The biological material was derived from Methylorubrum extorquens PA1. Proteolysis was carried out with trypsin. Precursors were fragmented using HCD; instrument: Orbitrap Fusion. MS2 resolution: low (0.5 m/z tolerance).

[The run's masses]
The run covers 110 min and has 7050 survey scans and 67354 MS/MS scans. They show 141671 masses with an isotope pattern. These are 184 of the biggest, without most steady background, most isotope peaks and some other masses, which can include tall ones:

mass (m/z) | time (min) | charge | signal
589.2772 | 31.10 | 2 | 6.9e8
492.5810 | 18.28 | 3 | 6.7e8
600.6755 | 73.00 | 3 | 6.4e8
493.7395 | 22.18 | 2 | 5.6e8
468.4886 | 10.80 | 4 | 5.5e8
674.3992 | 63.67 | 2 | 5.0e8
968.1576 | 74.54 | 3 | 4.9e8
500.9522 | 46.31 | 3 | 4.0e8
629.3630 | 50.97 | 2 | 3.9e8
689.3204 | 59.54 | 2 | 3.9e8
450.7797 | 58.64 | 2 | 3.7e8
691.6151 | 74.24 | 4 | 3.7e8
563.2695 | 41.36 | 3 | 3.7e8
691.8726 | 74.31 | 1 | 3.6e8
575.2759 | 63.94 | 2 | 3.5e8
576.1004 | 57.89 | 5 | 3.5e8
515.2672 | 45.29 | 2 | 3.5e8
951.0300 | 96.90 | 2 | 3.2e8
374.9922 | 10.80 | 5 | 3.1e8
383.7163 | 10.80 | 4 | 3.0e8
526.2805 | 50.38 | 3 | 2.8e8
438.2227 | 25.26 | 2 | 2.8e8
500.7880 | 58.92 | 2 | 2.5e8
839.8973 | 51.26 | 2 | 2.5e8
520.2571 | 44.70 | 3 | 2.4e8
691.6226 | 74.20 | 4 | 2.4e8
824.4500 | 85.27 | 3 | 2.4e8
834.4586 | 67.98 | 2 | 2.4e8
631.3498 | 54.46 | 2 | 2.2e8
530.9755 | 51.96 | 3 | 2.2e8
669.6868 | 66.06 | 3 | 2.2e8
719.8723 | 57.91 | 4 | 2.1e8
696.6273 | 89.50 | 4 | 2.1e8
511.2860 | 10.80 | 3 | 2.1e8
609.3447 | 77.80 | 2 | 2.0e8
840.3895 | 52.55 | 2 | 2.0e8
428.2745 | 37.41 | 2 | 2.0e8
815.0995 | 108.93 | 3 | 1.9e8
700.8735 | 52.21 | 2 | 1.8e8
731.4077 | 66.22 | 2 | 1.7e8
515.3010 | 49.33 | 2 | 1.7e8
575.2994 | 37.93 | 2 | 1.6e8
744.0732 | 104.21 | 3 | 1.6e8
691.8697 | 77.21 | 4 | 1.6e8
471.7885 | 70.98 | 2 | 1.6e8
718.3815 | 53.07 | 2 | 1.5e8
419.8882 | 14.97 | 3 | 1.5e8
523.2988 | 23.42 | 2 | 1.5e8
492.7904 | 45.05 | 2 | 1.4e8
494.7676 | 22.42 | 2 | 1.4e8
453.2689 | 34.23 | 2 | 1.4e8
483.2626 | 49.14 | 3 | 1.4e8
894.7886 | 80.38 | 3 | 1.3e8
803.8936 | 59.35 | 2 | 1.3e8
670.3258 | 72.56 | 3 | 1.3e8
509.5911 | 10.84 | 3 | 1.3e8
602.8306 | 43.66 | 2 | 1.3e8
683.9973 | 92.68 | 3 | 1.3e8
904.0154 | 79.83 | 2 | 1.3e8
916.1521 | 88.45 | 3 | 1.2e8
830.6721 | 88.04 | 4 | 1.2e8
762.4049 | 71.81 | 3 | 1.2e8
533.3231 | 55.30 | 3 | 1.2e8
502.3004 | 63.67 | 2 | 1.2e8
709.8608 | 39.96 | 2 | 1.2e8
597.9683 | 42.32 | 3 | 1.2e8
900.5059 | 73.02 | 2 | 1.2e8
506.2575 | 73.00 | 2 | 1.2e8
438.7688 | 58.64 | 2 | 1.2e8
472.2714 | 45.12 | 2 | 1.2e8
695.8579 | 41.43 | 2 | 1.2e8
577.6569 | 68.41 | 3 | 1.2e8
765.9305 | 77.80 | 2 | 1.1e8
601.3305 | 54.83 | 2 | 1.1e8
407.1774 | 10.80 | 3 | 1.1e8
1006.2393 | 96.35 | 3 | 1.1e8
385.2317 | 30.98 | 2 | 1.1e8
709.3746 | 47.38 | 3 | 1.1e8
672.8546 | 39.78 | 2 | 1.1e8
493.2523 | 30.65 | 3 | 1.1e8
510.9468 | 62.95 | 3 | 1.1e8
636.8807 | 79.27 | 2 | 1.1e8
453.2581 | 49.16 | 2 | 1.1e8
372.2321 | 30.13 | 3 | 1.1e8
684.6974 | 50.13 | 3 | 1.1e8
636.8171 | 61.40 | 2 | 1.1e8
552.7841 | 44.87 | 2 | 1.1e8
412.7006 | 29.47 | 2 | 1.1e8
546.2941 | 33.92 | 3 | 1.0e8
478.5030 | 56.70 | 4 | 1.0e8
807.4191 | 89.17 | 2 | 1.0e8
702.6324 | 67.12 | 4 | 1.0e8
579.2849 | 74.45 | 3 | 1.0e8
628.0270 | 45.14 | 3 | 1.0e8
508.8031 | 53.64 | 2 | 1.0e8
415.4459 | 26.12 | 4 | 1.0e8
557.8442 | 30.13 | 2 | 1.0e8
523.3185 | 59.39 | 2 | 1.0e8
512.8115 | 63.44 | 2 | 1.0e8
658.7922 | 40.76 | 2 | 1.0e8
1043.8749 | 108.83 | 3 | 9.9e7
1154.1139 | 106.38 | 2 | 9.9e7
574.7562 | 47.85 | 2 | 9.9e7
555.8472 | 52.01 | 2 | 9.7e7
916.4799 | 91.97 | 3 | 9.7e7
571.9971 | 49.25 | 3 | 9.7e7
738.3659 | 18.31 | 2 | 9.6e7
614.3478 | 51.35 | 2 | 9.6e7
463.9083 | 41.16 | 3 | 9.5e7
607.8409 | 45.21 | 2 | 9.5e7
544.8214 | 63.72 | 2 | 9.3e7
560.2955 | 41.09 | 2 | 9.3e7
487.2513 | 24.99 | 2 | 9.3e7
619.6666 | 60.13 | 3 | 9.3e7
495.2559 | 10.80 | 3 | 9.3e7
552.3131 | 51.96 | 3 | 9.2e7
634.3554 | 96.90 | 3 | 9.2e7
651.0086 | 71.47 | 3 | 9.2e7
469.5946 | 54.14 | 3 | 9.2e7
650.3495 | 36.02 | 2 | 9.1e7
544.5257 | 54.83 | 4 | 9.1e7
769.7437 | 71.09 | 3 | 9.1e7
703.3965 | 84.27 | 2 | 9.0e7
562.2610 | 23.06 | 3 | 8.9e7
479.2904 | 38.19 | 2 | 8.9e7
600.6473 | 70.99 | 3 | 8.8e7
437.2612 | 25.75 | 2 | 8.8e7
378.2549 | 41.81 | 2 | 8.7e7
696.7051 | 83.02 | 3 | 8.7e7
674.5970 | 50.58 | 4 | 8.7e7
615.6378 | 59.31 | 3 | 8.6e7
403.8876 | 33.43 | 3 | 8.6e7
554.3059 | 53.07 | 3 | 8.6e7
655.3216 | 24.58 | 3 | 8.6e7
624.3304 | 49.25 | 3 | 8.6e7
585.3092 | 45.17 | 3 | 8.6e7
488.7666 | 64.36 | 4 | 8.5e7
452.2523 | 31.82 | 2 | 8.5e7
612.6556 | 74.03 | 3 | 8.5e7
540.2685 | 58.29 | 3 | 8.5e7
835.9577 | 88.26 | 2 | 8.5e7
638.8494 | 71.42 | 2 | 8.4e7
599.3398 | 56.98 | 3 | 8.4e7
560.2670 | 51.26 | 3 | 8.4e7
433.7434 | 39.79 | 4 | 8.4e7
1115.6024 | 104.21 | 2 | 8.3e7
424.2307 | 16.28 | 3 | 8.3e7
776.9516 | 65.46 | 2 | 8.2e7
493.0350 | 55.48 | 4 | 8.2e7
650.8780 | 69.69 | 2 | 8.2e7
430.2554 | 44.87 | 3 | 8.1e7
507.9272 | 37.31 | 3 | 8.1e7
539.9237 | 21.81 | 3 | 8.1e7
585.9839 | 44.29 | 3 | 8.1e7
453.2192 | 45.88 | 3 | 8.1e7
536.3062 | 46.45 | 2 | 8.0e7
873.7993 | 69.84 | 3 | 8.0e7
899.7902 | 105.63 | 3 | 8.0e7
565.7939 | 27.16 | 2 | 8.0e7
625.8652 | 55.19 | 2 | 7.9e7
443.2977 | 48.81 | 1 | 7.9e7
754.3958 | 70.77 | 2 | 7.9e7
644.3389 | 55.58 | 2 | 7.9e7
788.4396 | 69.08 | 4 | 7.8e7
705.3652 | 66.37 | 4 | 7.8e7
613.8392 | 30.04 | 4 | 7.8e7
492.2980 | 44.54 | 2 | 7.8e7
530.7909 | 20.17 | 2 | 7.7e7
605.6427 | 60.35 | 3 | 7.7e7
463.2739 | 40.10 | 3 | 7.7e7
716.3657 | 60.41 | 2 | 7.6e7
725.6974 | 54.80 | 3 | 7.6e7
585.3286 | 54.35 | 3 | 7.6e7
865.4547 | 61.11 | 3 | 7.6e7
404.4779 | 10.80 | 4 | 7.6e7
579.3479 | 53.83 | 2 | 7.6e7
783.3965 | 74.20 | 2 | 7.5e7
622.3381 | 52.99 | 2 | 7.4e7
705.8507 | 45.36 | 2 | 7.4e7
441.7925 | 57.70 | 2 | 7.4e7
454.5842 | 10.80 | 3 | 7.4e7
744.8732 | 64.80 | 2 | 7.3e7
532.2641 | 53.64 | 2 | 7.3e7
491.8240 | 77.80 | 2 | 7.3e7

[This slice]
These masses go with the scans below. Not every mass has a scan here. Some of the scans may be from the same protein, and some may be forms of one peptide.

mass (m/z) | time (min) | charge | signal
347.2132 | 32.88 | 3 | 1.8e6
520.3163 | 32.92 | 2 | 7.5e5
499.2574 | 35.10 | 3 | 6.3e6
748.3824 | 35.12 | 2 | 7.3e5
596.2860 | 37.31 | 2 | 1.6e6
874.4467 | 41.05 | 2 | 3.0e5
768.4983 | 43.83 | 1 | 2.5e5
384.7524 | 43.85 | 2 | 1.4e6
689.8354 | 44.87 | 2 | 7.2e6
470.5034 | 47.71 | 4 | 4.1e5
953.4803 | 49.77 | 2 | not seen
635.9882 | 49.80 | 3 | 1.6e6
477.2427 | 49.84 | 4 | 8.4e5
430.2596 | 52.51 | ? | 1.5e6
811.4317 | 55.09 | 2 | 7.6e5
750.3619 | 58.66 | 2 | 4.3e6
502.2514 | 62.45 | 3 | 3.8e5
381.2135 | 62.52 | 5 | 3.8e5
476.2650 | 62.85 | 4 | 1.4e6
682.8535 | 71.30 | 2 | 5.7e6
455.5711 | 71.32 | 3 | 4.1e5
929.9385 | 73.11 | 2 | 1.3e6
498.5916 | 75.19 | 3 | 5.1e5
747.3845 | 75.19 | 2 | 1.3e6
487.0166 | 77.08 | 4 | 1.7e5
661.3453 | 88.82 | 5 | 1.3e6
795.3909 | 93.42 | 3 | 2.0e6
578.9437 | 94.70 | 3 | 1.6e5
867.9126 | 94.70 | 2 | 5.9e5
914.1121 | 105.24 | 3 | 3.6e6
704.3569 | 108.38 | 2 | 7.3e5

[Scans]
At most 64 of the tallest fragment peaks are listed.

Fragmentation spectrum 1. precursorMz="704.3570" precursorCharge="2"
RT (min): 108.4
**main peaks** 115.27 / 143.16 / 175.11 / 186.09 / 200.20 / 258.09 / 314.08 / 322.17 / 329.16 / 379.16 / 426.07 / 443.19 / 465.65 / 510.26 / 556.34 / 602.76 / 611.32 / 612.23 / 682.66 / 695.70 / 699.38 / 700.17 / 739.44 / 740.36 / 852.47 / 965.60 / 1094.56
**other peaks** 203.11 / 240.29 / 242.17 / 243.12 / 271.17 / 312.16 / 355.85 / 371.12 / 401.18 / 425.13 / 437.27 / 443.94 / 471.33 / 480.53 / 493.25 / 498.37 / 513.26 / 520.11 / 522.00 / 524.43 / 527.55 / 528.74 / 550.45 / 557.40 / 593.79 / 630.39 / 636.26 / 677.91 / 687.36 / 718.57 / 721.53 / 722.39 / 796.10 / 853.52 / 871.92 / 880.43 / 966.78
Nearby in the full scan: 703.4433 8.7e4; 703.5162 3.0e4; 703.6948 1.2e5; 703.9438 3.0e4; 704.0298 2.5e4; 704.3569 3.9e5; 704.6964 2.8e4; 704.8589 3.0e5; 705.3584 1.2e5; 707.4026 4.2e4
Ions assigned:
m/z 175.11: y1
m/z 322.17: y2
m/z 379.16: y3
m/z 510.26: y4
m/z 611.32: y5
m/z 739.44: y6
m/z 852.47: y7
m/z 965.60: y8
m/z 1094.56: y9
m/z 186.09: b2
m/z 314.08: b3
m/z 443.19: b4
m/z 556.34: b5
m/z 493.25: y4-NH3
m/z 425.13: b4-H2O
m/z 426.07: b4-NH3
m/z 880.43: b8-H2O
m/z 557.40: b5 isotope
m/z 612.23: y5 isotope
m/z 740.36: y6 isotope
m/z 853.52: y7 isotope
m/z 966.78: y8 isotope
Best hit: (carb)-AAQELLQTMGFR
ID confidence: very likely, 85%

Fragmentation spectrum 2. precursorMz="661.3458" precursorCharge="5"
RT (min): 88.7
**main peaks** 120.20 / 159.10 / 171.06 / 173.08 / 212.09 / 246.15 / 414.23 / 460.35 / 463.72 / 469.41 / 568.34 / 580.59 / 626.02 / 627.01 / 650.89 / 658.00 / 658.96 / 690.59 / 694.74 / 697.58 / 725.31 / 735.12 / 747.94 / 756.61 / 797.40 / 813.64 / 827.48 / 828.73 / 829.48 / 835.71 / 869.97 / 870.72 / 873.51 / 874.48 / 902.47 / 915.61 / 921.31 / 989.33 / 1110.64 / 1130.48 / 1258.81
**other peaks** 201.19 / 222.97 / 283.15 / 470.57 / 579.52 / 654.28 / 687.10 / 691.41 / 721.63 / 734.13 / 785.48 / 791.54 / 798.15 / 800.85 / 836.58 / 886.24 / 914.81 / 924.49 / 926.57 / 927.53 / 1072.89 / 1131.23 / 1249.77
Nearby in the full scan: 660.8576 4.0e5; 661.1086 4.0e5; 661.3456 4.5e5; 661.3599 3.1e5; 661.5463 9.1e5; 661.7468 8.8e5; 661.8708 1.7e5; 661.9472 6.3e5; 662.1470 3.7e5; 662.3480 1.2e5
Ions assigned:
m/z 246.15: y2
m/z 469.41: y8++
m/z 690.59: y12++
m/z 747.94: y13++
m/z 813.64: y14++
m/z 869.97: y15++
m/z 580.59: y15+++
m/z 989.33: y17++
m/z 697.58: y18+++
m/z 797.40: y21+++
m/z 835.71: y22+++
m/z 873.51: y23+++
m/z 902.47: y24+++
m/z 921.31: y25+++
m/z 171.06: b2
m/z 1110.64: b21-H2O++
m/z 626.02: y11++ or y16+++
m/z 658.00: precursor-H2O^5
m/z 159.10: imm W
Best hit: IGANWGSLDGELLTHLMDENAKLPRPIDAR
ID confidence: near certain, 99%

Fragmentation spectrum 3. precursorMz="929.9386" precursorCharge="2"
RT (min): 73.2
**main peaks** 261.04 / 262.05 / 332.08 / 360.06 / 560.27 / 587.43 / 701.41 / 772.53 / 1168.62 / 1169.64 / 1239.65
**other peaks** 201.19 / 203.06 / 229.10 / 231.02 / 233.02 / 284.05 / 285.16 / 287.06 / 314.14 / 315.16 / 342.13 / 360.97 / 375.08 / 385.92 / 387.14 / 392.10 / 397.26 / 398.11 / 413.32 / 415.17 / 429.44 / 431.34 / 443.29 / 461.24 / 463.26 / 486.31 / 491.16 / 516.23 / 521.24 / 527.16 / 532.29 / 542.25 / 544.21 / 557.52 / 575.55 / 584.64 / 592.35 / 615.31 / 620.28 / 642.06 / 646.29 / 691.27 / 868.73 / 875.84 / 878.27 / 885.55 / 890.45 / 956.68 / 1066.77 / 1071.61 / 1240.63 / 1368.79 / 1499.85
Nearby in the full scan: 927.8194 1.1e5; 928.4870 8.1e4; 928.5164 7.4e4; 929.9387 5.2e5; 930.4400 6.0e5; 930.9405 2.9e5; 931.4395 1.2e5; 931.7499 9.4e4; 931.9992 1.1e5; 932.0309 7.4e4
Ions assigned:
m/z 587.43: y5
m/z 701.41: y6
m/z 772.53: y7
m/z 885.55: y8
m/z 443.29: y8++
m/z 956.68: y9
m/z 1071.61: y10
m/z 1168.62: y11
m/z 1239.65: y12
m/z 1368.79: y13
m/z 1499.85: y14
m/z 261.04: b2
m/z 360.06: b3
m/z 491.16: b4
m/z 620.28: b5
m/z 691.27: b6
m/z 342.13: b3-H2O
m/z 233.02: a2
m/z 332.08: a3
m/z 463.26: a4
m/z 592.35: a5
m/z 360.97: b3 isotope
m/z 1169.64: y11 isotope
m/z 1240.63: y12 isotope
Best hit: MEVMEAPDALANPIDSR
ID confidence: near certain, 99%

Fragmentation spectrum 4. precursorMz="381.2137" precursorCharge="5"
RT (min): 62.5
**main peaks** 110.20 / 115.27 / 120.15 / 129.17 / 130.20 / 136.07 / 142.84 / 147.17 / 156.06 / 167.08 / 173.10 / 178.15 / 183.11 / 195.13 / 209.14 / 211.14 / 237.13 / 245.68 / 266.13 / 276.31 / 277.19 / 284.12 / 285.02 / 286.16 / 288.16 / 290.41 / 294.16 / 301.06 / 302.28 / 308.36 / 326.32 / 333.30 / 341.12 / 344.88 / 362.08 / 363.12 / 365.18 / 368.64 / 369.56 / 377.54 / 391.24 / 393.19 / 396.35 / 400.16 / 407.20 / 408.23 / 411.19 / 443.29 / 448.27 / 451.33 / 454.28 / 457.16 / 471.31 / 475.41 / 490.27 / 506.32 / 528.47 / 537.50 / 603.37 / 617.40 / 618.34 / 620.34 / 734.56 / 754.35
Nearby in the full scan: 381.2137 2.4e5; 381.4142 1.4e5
Ions assigned:
m/z 147.17: y1
m/z 284.12: y2
m/z 341.12: y3
m/z 454.28: y4
m/z 617.40: y5
m/z 754.35: y6
m/z 537.50: y9++
m/z 396.35: y10+++
m/z 407.20: b4
m/z 506.32: b5
m/z 603.37: b6
m/z 266.13: y2-H2O
m/z 110.20: imm H
m/z 120.15: imm F
m/z 136.07: imm Y
m/z 408.23: b4 isotope
m/z 618.34: y5 isotope
Best hit: IGVHVPLIGDFHYIGHK
ID confidence: near certain, 99%

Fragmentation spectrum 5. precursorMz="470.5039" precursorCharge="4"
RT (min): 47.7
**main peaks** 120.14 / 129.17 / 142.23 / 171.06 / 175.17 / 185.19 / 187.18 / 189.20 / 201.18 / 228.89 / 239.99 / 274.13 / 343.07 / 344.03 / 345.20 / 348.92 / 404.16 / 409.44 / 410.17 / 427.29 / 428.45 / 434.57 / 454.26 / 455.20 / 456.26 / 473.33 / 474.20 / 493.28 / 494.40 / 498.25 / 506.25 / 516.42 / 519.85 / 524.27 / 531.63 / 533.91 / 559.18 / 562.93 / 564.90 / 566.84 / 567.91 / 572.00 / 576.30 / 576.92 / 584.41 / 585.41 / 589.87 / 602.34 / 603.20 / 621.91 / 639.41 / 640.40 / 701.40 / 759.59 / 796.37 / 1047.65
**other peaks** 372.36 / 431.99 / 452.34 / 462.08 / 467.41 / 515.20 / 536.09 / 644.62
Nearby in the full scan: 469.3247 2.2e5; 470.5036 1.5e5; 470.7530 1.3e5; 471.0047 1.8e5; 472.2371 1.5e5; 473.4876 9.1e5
Ions assigned:
m/z 175.17: y1
m/z 274.13: y2
m/z 345.20: y3
m/z 473.33: y4
m/z 701.40: y6
m/z 589.87: b10++
m/z 456.26: y4-NH3
m/z 524.27: b9-H2O++
m/z 602.34: y5 or b5
m/z 639.41: y11++ or b11++
m/z 120.14: imm F
m/z 474.20: y4 isotope
Best hit: EKKDTQFSTIVEQAVR
ID confidence: near certain, 99%

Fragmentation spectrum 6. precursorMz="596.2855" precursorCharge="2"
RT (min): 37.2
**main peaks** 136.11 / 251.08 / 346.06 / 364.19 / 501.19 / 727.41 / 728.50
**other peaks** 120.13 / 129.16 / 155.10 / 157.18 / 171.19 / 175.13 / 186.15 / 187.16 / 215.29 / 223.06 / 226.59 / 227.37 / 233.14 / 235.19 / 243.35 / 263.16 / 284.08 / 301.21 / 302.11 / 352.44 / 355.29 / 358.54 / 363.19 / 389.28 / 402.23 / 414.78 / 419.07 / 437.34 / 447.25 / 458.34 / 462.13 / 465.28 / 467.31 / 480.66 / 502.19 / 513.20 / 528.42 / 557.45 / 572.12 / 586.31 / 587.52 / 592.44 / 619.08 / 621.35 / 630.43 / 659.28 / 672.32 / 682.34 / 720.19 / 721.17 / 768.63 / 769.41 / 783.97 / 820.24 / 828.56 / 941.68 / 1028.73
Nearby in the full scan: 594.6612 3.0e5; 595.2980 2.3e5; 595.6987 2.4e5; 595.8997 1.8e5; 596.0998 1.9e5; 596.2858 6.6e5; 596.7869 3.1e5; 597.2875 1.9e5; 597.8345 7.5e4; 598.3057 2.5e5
Ions assigned:
m/z 175.13: y1
m/z 501.19: y5
m/z 630.43: y6
m/z 727.41: y7
m/z 828.56: y8
m/z 414.78: y8++
m/z 251.08: b2
m/z 364.19: b3
m/z 465.28: b4
m/z 157.18: y1-H2O
m/z 233.14: b2-H2O
m/z 346.06: b3-H2O
m/z 447.25: b4-H2O
m/z 223.06: a2
m/z 437.34: a4
m/z 587.52: precursor-H2O++
m/z 502.19: y5 isotope
m/z 728.50: y7 isotope
Best hit: YSLTPEPGGDR
ID confidence: near certain, 99%

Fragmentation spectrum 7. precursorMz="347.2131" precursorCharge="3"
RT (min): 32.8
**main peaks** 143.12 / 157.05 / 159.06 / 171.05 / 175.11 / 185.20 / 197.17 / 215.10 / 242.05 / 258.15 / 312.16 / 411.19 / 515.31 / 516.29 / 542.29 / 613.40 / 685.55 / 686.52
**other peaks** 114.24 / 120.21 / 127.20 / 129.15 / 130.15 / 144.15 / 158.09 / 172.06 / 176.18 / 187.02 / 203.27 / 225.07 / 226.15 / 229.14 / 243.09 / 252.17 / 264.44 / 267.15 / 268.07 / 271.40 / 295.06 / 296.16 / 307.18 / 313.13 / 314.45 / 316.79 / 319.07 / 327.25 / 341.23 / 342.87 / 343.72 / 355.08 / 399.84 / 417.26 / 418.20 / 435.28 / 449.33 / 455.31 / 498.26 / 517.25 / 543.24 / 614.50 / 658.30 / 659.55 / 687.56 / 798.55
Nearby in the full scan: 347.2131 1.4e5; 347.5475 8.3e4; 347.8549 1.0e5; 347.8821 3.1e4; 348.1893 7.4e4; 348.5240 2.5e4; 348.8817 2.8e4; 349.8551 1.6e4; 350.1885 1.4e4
Ions assigned:
m/z 175.11: y1
m/z 418.20: y3
m/z 515.31: y4
m/z 258.15: y4++
m/z 685.55: y6
m/z 798.55: y7
m/z 399.84: y7++
m/z 267.15: y7+++
m/z 435.28: y8++
m/z 171.05: b2
m/z 242.05: b3
m/z 355.08: b4
m/z 312.16: b7++
m/z 157.05: y1-H2O
m/z 498.26: y4-NH3
m/z 143.12: a2
m/z 516.29: y4 isotope
m/z 686.52: y6 isotope
Best hit: AVALGLPKDR
ID confidence: near certain, 99%

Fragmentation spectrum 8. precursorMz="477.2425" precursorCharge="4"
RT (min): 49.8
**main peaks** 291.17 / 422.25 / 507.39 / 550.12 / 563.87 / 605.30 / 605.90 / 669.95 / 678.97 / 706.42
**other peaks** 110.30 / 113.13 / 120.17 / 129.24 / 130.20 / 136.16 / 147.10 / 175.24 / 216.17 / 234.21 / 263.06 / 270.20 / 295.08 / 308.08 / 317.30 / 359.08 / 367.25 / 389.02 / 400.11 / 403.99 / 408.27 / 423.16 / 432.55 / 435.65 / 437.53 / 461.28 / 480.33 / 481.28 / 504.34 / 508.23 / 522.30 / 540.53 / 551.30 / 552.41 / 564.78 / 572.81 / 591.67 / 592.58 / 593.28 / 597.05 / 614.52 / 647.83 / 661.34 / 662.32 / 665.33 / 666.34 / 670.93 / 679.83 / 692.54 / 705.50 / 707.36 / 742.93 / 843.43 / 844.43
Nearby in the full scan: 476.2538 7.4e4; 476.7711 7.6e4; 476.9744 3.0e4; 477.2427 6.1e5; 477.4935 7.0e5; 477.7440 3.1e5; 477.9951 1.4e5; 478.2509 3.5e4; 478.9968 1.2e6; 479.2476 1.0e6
Ions assigned:
m/z 147.10: y1
m/z 234.21: y2
m/z 291.17: y3
m/z 422.25: y4
m/z 550.12: y6
m/z 359.08: b3
m/z 522.30: b4
m/z 593.28: b5
m/z 706.42: b6
m/z 843.43: b7
m/z 507.39: b9++
m/z 563.87: b10++
m/z 614.52: b11++
m/z 678.97: b12++
m/z 742.93: b14++
m/z 461.28: y5-H2O
m/z 661.34: y7-H2O
m/z 605.30: b11-H2O++
m/z 669.95: b12-H2O++
m/z 129.24: a1 or y1-H2O
m/z 136.16: imm Y
m/z 423.16: y4 isotope
m/z 551.30: y6 isotope
m/z 707.36: b6 isotope
m/z 844.43: b7 isotope
Best hit: RSDYAIHLGLTEAGMGSK
ID confidence: near certain, 98%

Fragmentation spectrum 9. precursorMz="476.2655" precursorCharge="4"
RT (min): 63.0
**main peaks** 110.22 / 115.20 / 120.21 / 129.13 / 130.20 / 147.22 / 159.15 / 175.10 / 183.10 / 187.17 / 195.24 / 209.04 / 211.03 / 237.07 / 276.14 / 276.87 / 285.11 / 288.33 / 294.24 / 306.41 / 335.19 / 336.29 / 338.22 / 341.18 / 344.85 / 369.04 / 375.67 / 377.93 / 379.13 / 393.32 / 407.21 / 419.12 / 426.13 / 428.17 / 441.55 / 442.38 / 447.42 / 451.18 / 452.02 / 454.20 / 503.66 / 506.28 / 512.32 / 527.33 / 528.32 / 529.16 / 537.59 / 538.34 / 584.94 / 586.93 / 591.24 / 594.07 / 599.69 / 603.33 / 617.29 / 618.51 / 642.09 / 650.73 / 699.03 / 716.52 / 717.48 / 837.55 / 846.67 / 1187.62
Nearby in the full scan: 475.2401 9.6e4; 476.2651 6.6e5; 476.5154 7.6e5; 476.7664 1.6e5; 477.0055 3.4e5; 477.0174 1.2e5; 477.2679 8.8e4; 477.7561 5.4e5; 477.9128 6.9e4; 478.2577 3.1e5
Same neutral mass as scan 4, at another charge and at about the same time. Recurring here: that scan's b4, b5, b6, y1, y3, y4, y5 and y9++.
Ions assigned:
m/z 147.22: y1
m/z 341.18: y3
m/z 454.20: y4
m/z 617.29: y5
m/z 377.93: y6++
m/z 451.18: y7++
m/z 537.59: y9++
m/z 594.07: y10++
m/z 650.73: y11++
m/z 699.03: y12++
m/z 407.21: b4
m/z 506.28: b5
m/z 603.33: b6
m/z 716.52: b7
m/z 129.13: y1-H2O
m/z 110.22: imm H
m/z 120.21: imm F
m/z 717.48: b7 isotope
Best hit: IGVHVPLIGDFHYIGHK
ID confidence: near certain, 99%

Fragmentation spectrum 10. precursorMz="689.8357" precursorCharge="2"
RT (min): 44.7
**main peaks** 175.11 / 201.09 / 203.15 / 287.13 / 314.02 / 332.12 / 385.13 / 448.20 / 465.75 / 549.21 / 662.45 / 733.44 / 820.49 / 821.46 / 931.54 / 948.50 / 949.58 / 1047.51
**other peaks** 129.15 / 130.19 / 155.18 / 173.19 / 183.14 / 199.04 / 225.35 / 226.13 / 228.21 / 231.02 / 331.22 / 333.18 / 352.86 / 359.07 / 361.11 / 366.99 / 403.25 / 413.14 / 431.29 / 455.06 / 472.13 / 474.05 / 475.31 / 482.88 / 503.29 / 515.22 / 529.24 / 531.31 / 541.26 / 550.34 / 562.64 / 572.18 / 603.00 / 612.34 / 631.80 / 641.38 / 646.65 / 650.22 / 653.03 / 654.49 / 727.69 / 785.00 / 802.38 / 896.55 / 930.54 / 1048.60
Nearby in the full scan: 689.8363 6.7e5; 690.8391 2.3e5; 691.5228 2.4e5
Ions assigned:
m/z 175.11: y1
m/z 361.11: y3
m/z 448.20: y4
m/z 549.21: y5
m/z 662.45: y6
m/z 733.44: y7
m/z 820.49: y8
m/z 948.50: y9
m/z 1047.51: y10
m/z 201.09: b2
m/z 332.12: b3
m/z 431.29: b4
m/z 931.54: b9
m/z 930.54: y9-H2O
m/z 515.22: y10-H2O++
m/z 183.14: b2-H2O
m/z 314.02: b3-H2O
m/z 413.14: b4-H2O
m/z 541.26: b5-H2O
m/z 173.19: a2
m/z 403.25: a4
m/z 531.31: a5 or y5-H2O
m/z 802.38: y8-H2O or a8
m/z 550.34: y5 isotope
m/z 821.46: y8 isotope
m/z 949.58: y9 isotope
m/z 1048.60: y10 isotope
Best hit: EAMVQSALTSADR
ID confidence: near certain, 99%

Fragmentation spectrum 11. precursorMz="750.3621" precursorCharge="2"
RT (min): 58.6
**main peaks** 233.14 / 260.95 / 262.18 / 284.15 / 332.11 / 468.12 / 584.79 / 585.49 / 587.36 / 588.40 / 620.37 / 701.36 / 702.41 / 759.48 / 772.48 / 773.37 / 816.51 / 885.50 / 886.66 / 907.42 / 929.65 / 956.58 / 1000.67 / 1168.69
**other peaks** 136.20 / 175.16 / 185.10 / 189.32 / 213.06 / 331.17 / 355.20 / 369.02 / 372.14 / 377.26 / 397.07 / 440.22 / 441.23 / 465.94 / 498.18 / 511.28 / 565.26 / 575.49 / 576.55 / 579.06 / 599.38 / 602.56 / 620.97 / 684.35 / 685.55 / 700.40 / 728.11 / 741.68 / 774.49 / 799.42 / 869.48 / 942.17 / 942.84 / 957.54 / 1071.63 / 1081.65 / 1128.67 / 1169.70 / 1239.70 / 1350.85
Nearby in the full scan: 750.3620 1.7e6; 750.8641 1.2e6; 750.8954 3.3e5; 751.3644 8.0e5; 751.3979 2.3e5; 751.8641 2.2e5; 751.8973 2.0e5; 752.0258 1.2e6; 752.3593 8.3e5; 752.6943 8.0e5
Compared with scan 3, the neutral mass is about 359.15 Da lighter. Shared peaks include that scan's y5, y6, y7, y8, y9, y10, y11 and y12. Shifted by that mass: that scan's b6 to 332.11 (b3 here).
Ions assigned:
m/z 175.16: y1
m/z 262.18: y2
m/z 377.26: y3
m/z 587.36: y5
m/z 701.36: y6
m/z 772.48: y7
m/z 885.50: y8
m/z 956.58: y9
m/z 1071.63: y10
m/z 1168.69: y11
m/z 584.79: y11++
m/z 1239.70: y12
m/z 620.37: y12++
m/z 260.95: b2
m/z 332.11: b3
m/z 799.42: b8
m/z 684.35: y6-NH3
m/z 233.14: a2
m/z 700.40: a7
m/z 741.68: precursor-H2O++
m/z 588.40: y5 isotope
m/z 702.41: y6 isotope
m/z 773.37: y7 isotope
m/z 957.54: y9 isotope
m/z 1169.70: y11 isotope
Best hit: MEAPDALANPIDSR
ID confidence: near certain, 99%

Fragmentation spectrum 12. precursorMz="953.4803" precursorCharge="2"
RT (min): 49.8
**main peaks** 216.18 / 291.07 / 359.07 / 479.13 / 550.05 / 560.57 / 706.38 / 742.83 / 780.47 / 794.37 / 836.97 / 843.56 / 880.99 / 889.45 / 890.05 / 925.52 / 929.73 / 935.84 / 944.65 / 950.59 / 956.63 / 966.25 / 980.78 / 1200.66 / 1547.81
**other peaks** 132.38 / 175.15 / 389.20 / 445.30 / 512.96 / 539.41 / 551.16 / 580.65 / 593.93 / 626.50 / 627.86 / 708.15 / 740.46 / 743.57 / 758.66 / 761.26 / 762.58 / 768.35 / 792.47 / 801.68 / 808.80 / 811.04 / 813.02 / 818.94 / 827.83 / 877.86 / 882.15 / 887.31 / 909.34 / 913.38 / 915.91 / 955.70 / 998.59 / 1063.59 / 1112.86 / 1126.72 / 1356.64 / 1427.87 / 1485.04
Same neutral mass as scan 8, in a different charge state and at about the same time. Shared peaks include scan 8's b3, b6, b7, y3 and y6.
Ions assigned:
m/z 291.07: y3
m/z 479.13: y5
m/z 550.05: y6
m/z 780.47: y8
m/z 950.59: y10
m/z 1063.59: y11
m/z 1200.66: y12
m/z 1547.81: y15
m/z 359.07: b3
m/z 706.38: b6
m/z 843.56: b7
m/z 956.63: b8
m/z 1126.72: b10
m/z 1356.64: b12
m/z 1427.87: b13
m/z 216.18: a2 or y2-H2O
m/z 944.65: precursor-H2O++
Best hit: RSDYAIHLGLTEAGMGSK
ID confidence: near certain, 99%

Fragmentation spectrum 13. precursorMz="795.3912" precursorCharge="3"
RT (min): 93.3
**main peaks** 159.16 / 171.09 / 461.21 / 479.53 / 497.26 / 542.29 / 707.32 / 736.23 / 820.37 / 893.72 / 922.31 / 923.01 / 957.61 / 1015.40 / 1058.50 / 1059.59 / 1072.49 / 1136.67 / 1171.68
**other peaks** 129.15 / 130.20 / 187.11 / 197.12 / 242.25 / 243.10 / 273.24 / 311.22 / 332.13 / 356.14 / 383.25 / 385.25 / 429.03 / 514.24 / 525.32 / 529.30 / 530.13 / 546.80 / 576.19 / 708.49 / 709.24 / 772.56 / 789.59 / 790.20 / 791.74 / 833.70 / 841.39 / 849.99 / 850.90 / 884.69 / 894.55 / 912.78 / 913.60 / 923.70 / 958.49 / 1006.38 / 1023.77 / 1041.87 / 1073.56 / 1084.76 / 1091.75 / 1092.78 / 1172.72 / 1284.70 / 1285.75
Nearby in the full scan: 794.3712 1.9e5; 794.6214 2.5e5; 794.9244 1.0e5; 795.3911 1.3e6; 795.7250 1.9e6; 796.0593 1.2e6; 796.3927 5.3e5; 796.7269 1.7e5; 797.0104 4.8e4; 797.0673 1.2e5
Ions assigned:
m/z 332.13: y3
m/z 461.21: y4
m/z 576.19: y5
m/z 707.32: y6
m/z 820.37: y7
m/z 479.53: y8++
m/z 1058.50: y9
m/z 1171.68: y10
m/z 1284.70: y11
m/z 429.03: y11+++
m/z 736.23: y13++
m/z 849.99: y15++
m/z 893.72: y16++
m/z 922.31: y17++
m/z 1015.40: y18++
m/z 171.09: b2
m/z 242.25: b3
m/z 356.14: b4
m/z 542.29: b5
m/z 129.15: y1-H2O
m/z 525.32: b5-NH3
m/z 514.24: a5
m/z 1072.49: y19++ or a11
m/z 789.59: precursor-H2O+++
m/z 159.16: imm W
m/z 1172.72: y10 isotope
m/z 1285.75: y11 isotope
Best hit: IGANWGSLDGELLTHLMDENAK
ID confidence: near certain, 99%

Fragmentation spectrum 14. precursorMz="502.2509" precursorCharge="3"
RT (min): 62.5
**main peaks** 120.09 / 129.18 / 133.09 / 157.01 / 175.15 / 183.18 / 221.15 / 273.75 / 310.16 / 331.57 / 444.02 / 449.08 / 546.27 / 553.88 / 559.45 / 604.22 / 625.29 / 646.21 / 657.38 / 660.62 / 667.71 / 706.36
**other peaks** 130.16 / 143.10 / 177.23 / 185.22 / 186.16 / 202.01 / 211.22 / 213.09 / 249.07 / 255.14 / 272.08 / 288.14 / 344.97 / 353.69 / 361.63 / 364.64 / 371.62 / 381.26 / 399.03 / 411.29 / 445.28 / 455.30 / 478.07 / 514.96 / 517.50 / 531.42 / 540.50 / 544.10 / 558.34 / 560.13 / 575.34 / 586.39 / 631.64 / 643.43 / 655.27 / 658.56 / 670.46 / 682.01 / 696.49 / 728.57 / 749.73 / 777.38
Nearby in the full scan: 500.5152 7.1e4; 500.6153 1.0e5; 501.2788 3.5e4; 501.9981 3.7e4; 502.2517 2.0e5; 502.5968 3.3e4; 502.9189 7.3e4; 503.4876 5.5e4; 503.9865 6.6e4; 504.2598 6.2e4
Ions assigned:
m/z 175.15: y1
m/z 546.27: y5
m/z 273.75: y5++
m/z 706.36: y6
m/z 777.38: y7
m/z 249.07: b2
m/z 445.28: b4
m/z 558.34: b5
m/z 657.38: b6
m/z 221.15: a2
m/z 120.09: imm F
m/z 658.56: b6 isotope
Best hit: TFVPLVAAC(cam)PGC(cam)GR
ID confidence: near certain, 99%

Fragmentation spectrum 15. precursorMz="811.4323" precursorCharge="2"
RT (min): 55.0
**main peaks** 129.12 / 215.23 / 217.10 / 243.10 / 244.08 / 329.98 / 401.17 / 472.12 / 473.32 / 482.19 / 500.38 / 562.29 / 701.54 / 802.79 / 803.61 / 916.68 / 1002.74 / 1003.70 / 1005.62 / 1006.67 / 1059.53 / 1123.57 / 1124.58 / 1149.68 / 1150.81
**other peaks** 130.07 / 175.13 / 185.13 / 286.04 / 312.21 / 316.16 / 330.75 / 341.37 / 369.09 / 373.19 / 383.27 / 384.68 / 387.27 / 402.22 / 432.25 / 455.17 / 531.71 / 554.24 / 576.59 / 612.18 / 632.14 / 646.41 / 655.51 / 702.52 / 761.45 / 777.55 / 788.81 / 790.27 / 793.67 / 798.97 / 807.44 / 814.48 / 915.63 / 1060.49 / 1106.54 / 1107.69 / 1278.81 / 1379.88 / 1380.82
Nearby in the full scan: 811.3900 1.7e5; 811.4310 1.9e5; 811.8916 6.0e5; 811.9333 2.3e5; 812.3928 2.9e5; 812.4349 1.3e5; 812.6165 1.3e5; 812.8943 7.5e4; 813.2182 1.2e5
Ions assigned:
m/z 175.13: y1
m/z 701.54: y6
m/z 814.48: y7
m/z 915.63: y8
m/z 244.08: b2
m/z 473.32: b4 or y4
m/z 1002.74: y9 or b9-H2O
m/z 1149.68: y10 or b10
m/z 802.79: precursor-H2O++
m/z 702.52: y6 isotope
Best hit: KDTQFSTIVEQAVR
ID confidence: very likely, 90%

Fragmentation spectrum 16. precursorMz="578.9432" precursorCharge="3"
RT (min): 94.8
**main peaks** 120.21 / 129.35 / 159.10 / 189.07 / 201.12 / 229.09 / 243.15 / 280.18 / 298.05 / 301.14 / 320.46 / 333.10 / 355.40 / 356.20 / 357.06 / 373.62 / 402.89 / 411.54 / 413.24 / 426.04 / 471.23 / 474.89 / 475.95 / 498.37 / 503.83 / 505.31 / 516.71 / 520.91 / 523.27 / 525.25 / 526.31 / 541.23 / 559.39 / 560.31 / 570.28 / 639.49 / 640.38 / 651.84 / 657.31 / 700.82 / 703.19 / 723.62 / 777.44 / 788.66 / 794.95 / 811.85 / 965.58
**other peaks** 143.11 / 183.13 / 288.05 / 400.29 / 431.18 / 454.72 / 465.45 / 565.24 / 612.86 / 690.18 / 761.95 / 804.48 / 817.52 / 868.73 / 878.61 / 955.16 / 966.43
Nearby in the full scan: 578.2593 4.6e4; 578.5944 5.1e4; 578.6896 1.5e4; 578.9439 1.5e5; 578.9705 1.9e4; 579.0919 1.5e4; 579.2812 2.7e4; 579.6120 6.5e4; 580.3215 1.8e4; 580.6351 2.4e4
Ions assigned:
m/z 333.10: y2
m/z 559.39: y4
m/z 777.44: y6
m/z 878.61: y7
m/z 965.58: y8
m/z 229.09: b2
m/z 357.06: b3
m/z 471.23: b4
m/z 657.31: b5
m/z 523.27: b9++
m/z 794.95: b13++
m/z 201.12: a2
m/z 690.18: y11++ or y5
m/z 159.10: imm W
m/z 560.31: y4 isotope
m/z 966.43: y8 isotope
Best hit: DIQNWISTSMPEWK
ID confidence: near certain, 99%

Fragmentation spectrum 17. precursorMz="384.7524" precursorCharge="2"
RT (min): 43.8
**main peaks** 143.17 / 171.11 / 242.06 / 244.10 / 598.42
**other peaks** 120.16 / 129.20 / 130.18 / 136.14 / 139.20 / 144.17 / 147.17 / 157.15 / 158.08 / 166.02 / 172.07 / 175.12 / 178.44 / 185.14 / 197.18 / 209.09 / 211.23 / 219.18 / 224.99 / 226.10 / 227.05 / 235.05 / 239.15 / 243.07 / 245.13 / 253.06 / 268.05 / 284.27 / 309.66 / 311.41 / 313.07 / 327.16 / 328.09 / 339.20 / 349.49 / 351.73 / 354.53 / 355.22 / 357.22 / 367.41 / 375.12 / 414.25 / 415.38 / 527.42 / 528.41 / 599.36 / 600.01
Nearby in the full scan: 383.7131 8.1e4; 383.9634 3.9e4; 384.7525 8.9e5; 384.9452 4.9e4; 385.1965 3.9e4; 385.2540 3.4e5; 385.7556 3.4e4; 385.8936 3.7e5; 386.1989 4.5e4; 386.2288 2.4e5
Against scan 7, the neutral mass is about 271.13 Da lighter. Shared peaks include scan 7's b2, b3 and b4. Moved by the same mass: scan 7's y3 to 147.17 (y1 here), y4 to 244.10 (y2 here), y6 to 414.25 (y4 here), y7 to 527.42 (y5 here).
Ions assigned:
m/z 147.17: y1
m/z 244.10: y2
m/z 414.25: y4
m/z 527.42: y5
m/z 598.42: y6
m/z 171.11: b2
m/z 242.06: b3
m/z 355.22: b4
m/z 129.20: y1-H2O
m/z 226.10: y2-H2O
m/z 143.17: a2
m/z 327.16: a4
m/z 415.38: y4 isotope
m/z 528.41: y5 isotope
m/z 599.36: y6 isotope
Best hit: AVALGLPK
ID confidence: near certain, 99%

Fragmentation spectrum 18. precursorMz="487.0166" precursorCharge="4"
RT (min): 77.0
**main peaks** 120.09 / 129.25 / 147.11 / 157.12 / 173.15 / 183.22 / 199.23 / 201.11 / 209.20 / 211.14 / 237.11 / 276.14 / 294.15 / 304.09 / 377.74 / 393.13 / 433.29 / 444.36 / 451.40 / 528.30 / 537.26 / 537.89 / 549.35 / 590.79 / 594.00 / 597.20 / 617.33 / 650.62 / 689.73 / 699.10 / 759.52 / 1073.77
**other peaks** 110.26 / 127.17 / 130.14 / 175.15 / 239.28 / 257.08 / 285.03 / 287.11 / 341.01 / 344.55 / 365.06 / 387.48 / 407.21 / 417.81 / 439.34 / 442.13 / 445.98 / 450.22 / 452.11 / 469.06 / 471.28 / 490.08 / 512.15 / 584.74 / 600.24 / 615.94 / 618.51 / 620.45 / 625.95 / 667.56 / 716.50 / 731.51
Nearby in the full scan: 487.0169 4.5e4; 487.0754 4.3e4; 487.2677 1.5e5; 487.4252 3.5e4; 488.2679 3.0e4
Against scan 9, the neutral mass is about 43.00 Da heavier. Recurring here: scan 9's y1, y5, y6++, y7++, y9++, y10++, y11++ and y12++. Moved by the same mass: that scan's b4 to 450.22, b5 to 549.35, b7 to 759.52.
Ions assigned:
m/z 147.11: y1
m/z 617.33: y5
m/z 377.74: y6++
m/z 451.40: y7++
m/z 537.26: y9++
m/z 594.00: y10++
m/z 650.62: y11++
m/z 699.10: y12++
m/z 157.12: b1
m/z 450.22: b4
m/z 549.35: b5
m/z 759.52: b7
m/z 129.25: a1 or y1-H2O
m/z 110.26: imm H
m/z 120.09: imm F
m/z 618.51: y5 isotope
Best hit: (carb)-IGVHVPLIGDFHYIGHK
ID confidence: likely, 75%

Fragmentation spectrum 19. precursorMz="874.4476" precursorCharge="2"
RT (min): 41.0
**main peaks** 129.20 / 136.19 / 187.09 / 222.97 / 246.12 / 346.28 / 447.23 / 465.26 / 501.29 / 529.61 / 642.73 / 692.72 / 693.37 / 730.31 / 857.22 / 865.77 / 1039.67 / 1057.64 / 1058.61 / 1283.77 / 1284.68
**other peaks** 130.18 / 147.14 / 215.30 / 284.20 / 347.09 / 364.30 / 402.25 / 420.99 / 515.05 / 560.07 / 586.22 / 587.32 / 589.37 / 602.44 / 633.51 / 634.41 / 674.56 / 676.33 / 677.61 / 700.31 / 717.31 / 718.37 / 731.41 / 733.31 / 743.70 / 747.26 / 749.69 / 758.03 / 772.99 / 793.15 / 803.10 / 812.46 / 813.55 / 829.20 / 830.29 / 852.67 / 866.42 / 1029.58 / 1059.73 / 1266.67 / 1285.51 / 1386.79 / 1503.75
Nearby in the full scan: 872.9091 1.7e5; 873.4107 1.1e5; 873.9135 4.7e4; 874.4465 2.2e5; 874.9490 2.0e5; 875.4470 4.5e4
Compared with scan 6, this peptide measures about 556.32 Da heavier. Recurring here: that scan's b3 and b4. Shifted by that mass: that scan's y5 to 1057.64 (y10 here), y7 to 1283.77 (y12 here).
Ions assigned:
m/z 147.14: y1
m/z 246.12: y2
m/z 1057.64: y10
m/z 529.61: y10++
m/z 1283.77: y12
m/z 642.73: y12++
m/z 749.69: y14++
m/z 793.15: y15++
m/z 364.30: b3
m/z 465.26: b4
m/z 129.20: y1-H2O
m/z 1039.67: y10-H2O
m/z 1266.67: y12-NH3
m/z 346.28: b3-H2O
m/z 447.23: b4-H2O
m/z 222.97: a2
m/z 865.77: precursor-H2O++
m/z 1058.61: y10 isotope
m/z 1284.68: y12 isotope
Best hit: YSLTPEPGGDRTVEVK
ID confidence: near certain, 99%

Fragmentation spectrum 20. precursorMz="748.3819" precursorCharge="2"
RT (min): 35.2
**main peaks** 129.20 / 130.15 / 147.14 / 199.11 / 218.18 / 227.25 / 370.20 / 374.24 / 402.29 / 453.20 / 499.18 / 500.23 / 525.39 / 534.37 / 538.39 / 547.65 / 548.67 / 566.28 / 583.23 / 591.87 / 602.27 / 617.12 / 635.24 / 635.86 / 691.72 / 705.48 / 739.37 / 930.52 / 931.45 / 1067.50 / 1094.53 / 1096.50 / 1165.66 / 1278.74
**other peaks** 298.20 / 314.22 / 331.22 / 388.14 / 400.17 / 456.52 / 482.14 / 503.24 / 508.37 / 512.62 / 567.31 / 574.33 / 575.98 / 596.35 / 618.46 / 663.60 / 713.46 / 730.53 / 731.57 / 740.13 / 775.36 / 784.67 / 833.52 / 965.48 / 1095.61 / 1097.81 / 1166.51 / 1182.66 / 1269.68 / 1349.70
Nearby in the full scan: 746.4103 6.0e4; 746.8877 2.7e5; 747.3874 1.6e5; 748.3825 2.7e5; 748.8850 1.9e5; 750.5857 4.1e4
Ions assigned:
m/z 147.14: y1
m/z 218.18: y2
m/z 331.22: y3
m/z 402.29: y4
m/z 602.27: y6
m/z 833.52: y8
m/z 930.52: y9
m/z 1067.50: y10
m/z 534.37: y10++
m/z 1182.66: y11
m/z 591.87: y11++
m/z 1269.68: y12
m/z 227.25: b2
m/z 314.22: b3
m/z 566.28: b5
m/z 965.48: b9
m/z 1094.53: b10
m/z 1278.74: b12
m/z 1349.70: b13
m/z 129.20: y1-H2O
m/z 525.39: y10-H2O++
m/z 199.11: a2
m/z 538.39: a5
m/z 635.24: y12++ or a6
m/z 739.37: precursor-H2O++
m/z 567.31: b5 isotope
m/z 931.45: y9 isotope
m/z 1095.61: b10 isotope
Best hit: LLSDHPAC(cam)AEALAK
ID confidence: near certain, 99%

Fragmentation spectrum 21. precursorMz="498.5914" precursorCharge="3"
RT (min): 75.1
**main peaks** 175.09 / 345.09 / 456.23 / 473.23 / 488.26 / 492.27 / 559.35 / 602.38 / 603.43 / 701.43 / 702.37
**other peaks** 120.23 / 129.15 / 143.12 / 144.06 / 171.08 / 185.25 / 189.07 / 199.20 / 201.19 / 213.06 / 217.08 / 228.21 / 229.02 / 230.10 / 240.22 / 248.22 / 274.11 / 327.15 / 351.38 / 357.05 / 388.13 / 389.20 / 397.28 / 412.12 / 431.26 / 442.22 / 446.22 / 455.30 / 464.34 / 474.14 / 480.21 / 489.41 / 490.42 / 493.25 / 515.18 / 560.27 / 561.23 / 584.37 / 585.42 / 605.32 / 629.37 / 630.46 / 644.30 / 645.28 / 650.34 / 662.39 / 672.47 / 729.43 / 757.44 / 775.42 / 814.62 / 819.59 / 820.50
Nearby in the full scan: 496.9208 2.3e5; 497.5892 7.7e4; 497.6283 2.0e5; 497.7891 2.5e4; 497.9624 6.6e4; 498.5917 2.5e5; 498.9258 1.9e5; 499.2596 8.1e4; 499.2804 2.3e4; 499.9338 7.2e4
Against scan 5, the neutral mass is about 385.23 Da lighter. The peaks in common include scan 5's y1, y2, y4 and y6. Shifted by that mass, divided by the ion's charge: that scan's b10++ to 397.28 (b7++ here).
Ions assigned:
m/z 175.09: y1
m/z 274.11: y2
m/z 473.23: y4
m/z 602.38: y5
m/z 701.43: y6
m/z 351.38: y6++
m/z 217.08: b2
m/z 345.09: b3
m/z 492.27: b4
m/z 397.28: b7++
m/z 455.30: y4-H2O
m/z 456.23: y4-NH3
m/z 584.37: y5-H2O
m/z 388.13: b7-H2O++
m/z 189.07: a2
m/z 327.15: y3-H2O or b3-H2O
m/z 493.25: b4 isotope
m/z 603.43: y5 isotope
m/z 702.37: y6 isotope
Best hit: DTQFSTIVEQAVR
ID confidence: near certain, 99%

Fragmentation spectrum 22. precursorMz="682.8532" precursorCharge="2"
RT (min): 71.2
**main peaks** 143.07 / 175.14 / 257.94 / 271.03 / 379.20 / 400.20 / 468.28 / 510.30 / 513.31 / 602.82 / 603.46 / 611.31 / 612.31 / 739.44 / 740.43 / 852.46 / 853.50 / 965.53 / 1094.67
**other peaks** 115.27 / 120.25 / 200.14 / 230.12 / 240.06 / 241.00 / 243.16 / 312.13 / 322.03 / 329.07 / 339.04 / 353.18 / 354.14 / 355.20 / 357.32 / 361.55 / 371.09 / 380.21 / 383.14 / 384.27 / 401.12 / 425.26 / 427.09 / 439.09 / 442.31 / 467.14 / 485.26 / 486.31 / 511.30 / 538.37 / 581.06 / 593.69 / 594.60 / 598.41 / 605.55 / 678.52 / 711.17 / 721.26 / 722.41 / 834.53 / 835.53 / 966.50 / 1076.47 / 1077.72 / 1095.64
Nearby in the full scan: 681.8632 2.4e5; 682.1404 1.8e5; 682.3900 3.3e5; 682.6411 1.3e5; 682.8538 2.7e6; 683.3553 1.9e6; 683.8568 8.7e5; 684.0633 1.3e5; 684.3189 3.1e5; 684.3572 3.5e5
Against scan 1, this peptide measures about 43.01 Da lighter. Recurring here: that scan's y1, y3, y4, y5, y6, y7, y8 and y9. Shifted by that mass: scan 1's b2 to 143.07, b3 to 271.03, b4 to 400.20, b5 to 513.31.
Ions assigned:
m/z 175.14: y1
m/z 379.20: y3
m/z 510.30: y4
m/z 611.31: y5
m/z 739.44: y6
m/z 852.46: y7
m/z 965.53: y8
m/z 1094.67: y9
m/z 143.07: b2
m/z 271.03: b3
m/z 400.20: b4
m/z 513.31: b5
m/z 722.41: y6-NH3
m/z 834.53: y7-H2O
m/z 602.82: y10-H2O++
m/z 383.14: b4-NH3
m/z 243.16: a3
m/z 485.26: a5
m/z 598.41: a6
m/z 380.21: y3 isotope
m/z 401.12: b4 isotope
m/z 511.30: y4 isotope
m/z 612.31: y5 isotope
m/z 740.43: y6 isotope
m/z 853.50: y7 isotope
m/z 966.50: y8 isotope
m/z 1095.64: y9 isotope
Best hit: AAQELLQTMGFR
ID confidence: near certain, 99%

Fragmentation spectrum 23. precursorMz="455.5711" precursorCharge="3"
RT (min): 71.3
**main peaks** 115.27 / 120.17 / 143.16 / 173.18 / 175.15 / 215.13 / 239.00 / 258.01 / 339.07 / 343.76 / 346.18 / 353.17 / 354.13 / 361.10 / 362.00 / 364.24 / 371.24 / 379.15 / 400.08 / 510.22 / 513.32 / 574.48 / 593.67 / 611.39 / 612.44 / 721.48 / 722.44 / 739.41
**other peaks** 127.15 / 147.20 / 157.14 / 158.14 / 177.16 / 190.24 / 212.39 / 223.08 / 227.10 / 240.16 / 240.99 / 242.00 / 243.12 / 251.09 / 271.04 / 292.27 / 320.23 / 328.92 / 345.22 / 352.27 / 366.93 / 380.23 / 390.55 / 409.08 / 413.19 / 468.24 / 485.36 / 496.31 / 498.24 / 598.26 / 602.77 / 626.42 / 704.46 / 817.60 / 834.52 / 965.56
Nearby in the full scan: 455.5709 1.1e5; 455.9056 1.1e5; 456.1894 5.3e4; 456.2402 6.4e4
The same neutral mass as scan 22, in a different charge state and at about the same time. The peaks in common include that scan's b2, b5, y1, y3, y4, y5, y6 and y8.
Ions assigned:
m/z 175.15: y1
m/z 379.15: y3
m/z 190.24: y3++
m/z 510.22: y4
m/z 611.39: y5
m/z 739.41: y6
m/z 965.56: y8
m/z 143.16: b2
m/z 513.32: b5
m/z 626.42: b6
m/z 157.14: y1-H2O
m/z 496.31: b5-NH3
m/z 243.12: a3
m/z 120.17: imm F
m/z 380.23: y3 isotope
m/z 612.44: y5 isotope
Best hit: AAQELLQTMGFR
ID confidence: near certain, 99%

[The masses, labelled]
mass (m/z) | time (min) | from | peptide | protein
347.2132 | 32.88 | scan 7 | AVALGLPKDR | ispG
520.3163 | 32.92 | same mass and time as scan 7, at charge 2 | AVALGLPKDR | ispG
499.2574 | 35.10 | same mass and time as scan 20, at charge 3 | LLSDHPAC(cam)AEALAK | ispG
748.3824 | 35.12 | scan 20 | LLSDHPAC(cam)AEALAK | ispG
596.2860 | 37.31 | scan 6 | YSLTPEPGGDR | ispG
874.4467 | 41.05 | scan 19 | YSLTPEPGGDRTVEVK | ispG
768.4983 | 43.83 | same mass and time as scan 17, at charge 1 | AVALGLPK | ispG
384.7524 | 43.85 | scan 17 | AVALGLPK | ispG
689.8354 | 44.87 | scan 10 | EAMVQSALTSADR | ispG
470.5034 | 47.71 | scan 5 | EKKDTQFSTIVEQAVR | ispG
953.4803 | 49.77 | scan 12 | RSDYAIHLGLTEAGMGSK | ispG
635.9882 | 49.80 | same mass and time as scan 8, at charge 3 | RSDYAIHLGLTEAGMGSK | ispG
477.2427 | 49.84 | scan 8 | RSDYAIHLGLTEAGMGSK | ispG
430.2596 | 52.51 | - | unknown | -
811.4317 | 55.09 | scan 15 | KDTQFSTIVEQAVR | ispG
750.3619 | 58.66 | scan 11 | MEAPDALANPIDSR | ispG
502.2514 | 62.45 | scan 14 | TFVPLVAAC(cam)PGC(cam)GR | ispG
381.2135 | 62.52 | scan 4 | IGVHVPLIGDFHYIGHK | ispG
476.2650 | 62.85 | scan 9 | IGVHVPLIGDFHYIGHK | ispG
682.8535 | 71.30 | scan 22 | AAQELLQTMGFR | ispG
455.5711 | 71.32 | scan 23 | AAQELLQTMGFR | ispG
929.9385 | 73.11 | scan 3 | MEVMEAPDALANPIDSR | ispG
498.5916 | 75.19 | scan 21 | DTQFSTIVEQAVR | ispG
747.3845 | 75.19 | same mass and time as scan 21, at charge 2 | DTQFSTIVEQAVR | ispG
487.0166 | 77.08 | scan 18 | (carb)-IGVHVPLIGDFHYIGHK (uncertain) | ispG, if the peptide is right
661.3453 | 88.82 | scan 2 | IGANWGSLDGELLTHLMDENAKLPRPIDAR | ispG
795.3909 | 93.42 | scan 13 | IGANWGSLDGELLTHLMDENAK | ispG
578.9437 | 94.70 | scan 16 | DIQNWISTSMPEWK | ispG
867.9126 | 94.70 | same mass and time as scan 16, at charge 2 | DIQNWISTSMPEWK | ispG
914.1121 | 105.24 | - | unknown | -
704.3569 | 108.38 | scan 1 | (carb)-AAQELLQTMGFR | ispG

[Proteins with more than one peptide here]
- Scans 1, 2, 3, 4, 5, 6, 7, 8, 9, 10, 11, 12, 13, 14, 15, 16, 17, 19, 20, 21, 22 and 23: 18 peptides of 4-hydroxy-3-methylbut-2-en-1-yl diphosphate synthase (flavodoxin) (ispG, A0A2N9AUL0, Methylorubrum extorquens). These scans cover residues 1-17, 109-139, 151-166, 173-202, 207-229, 252-269, 292-333 and 345-358 of its 442 residues. Scan 18 may belong here too.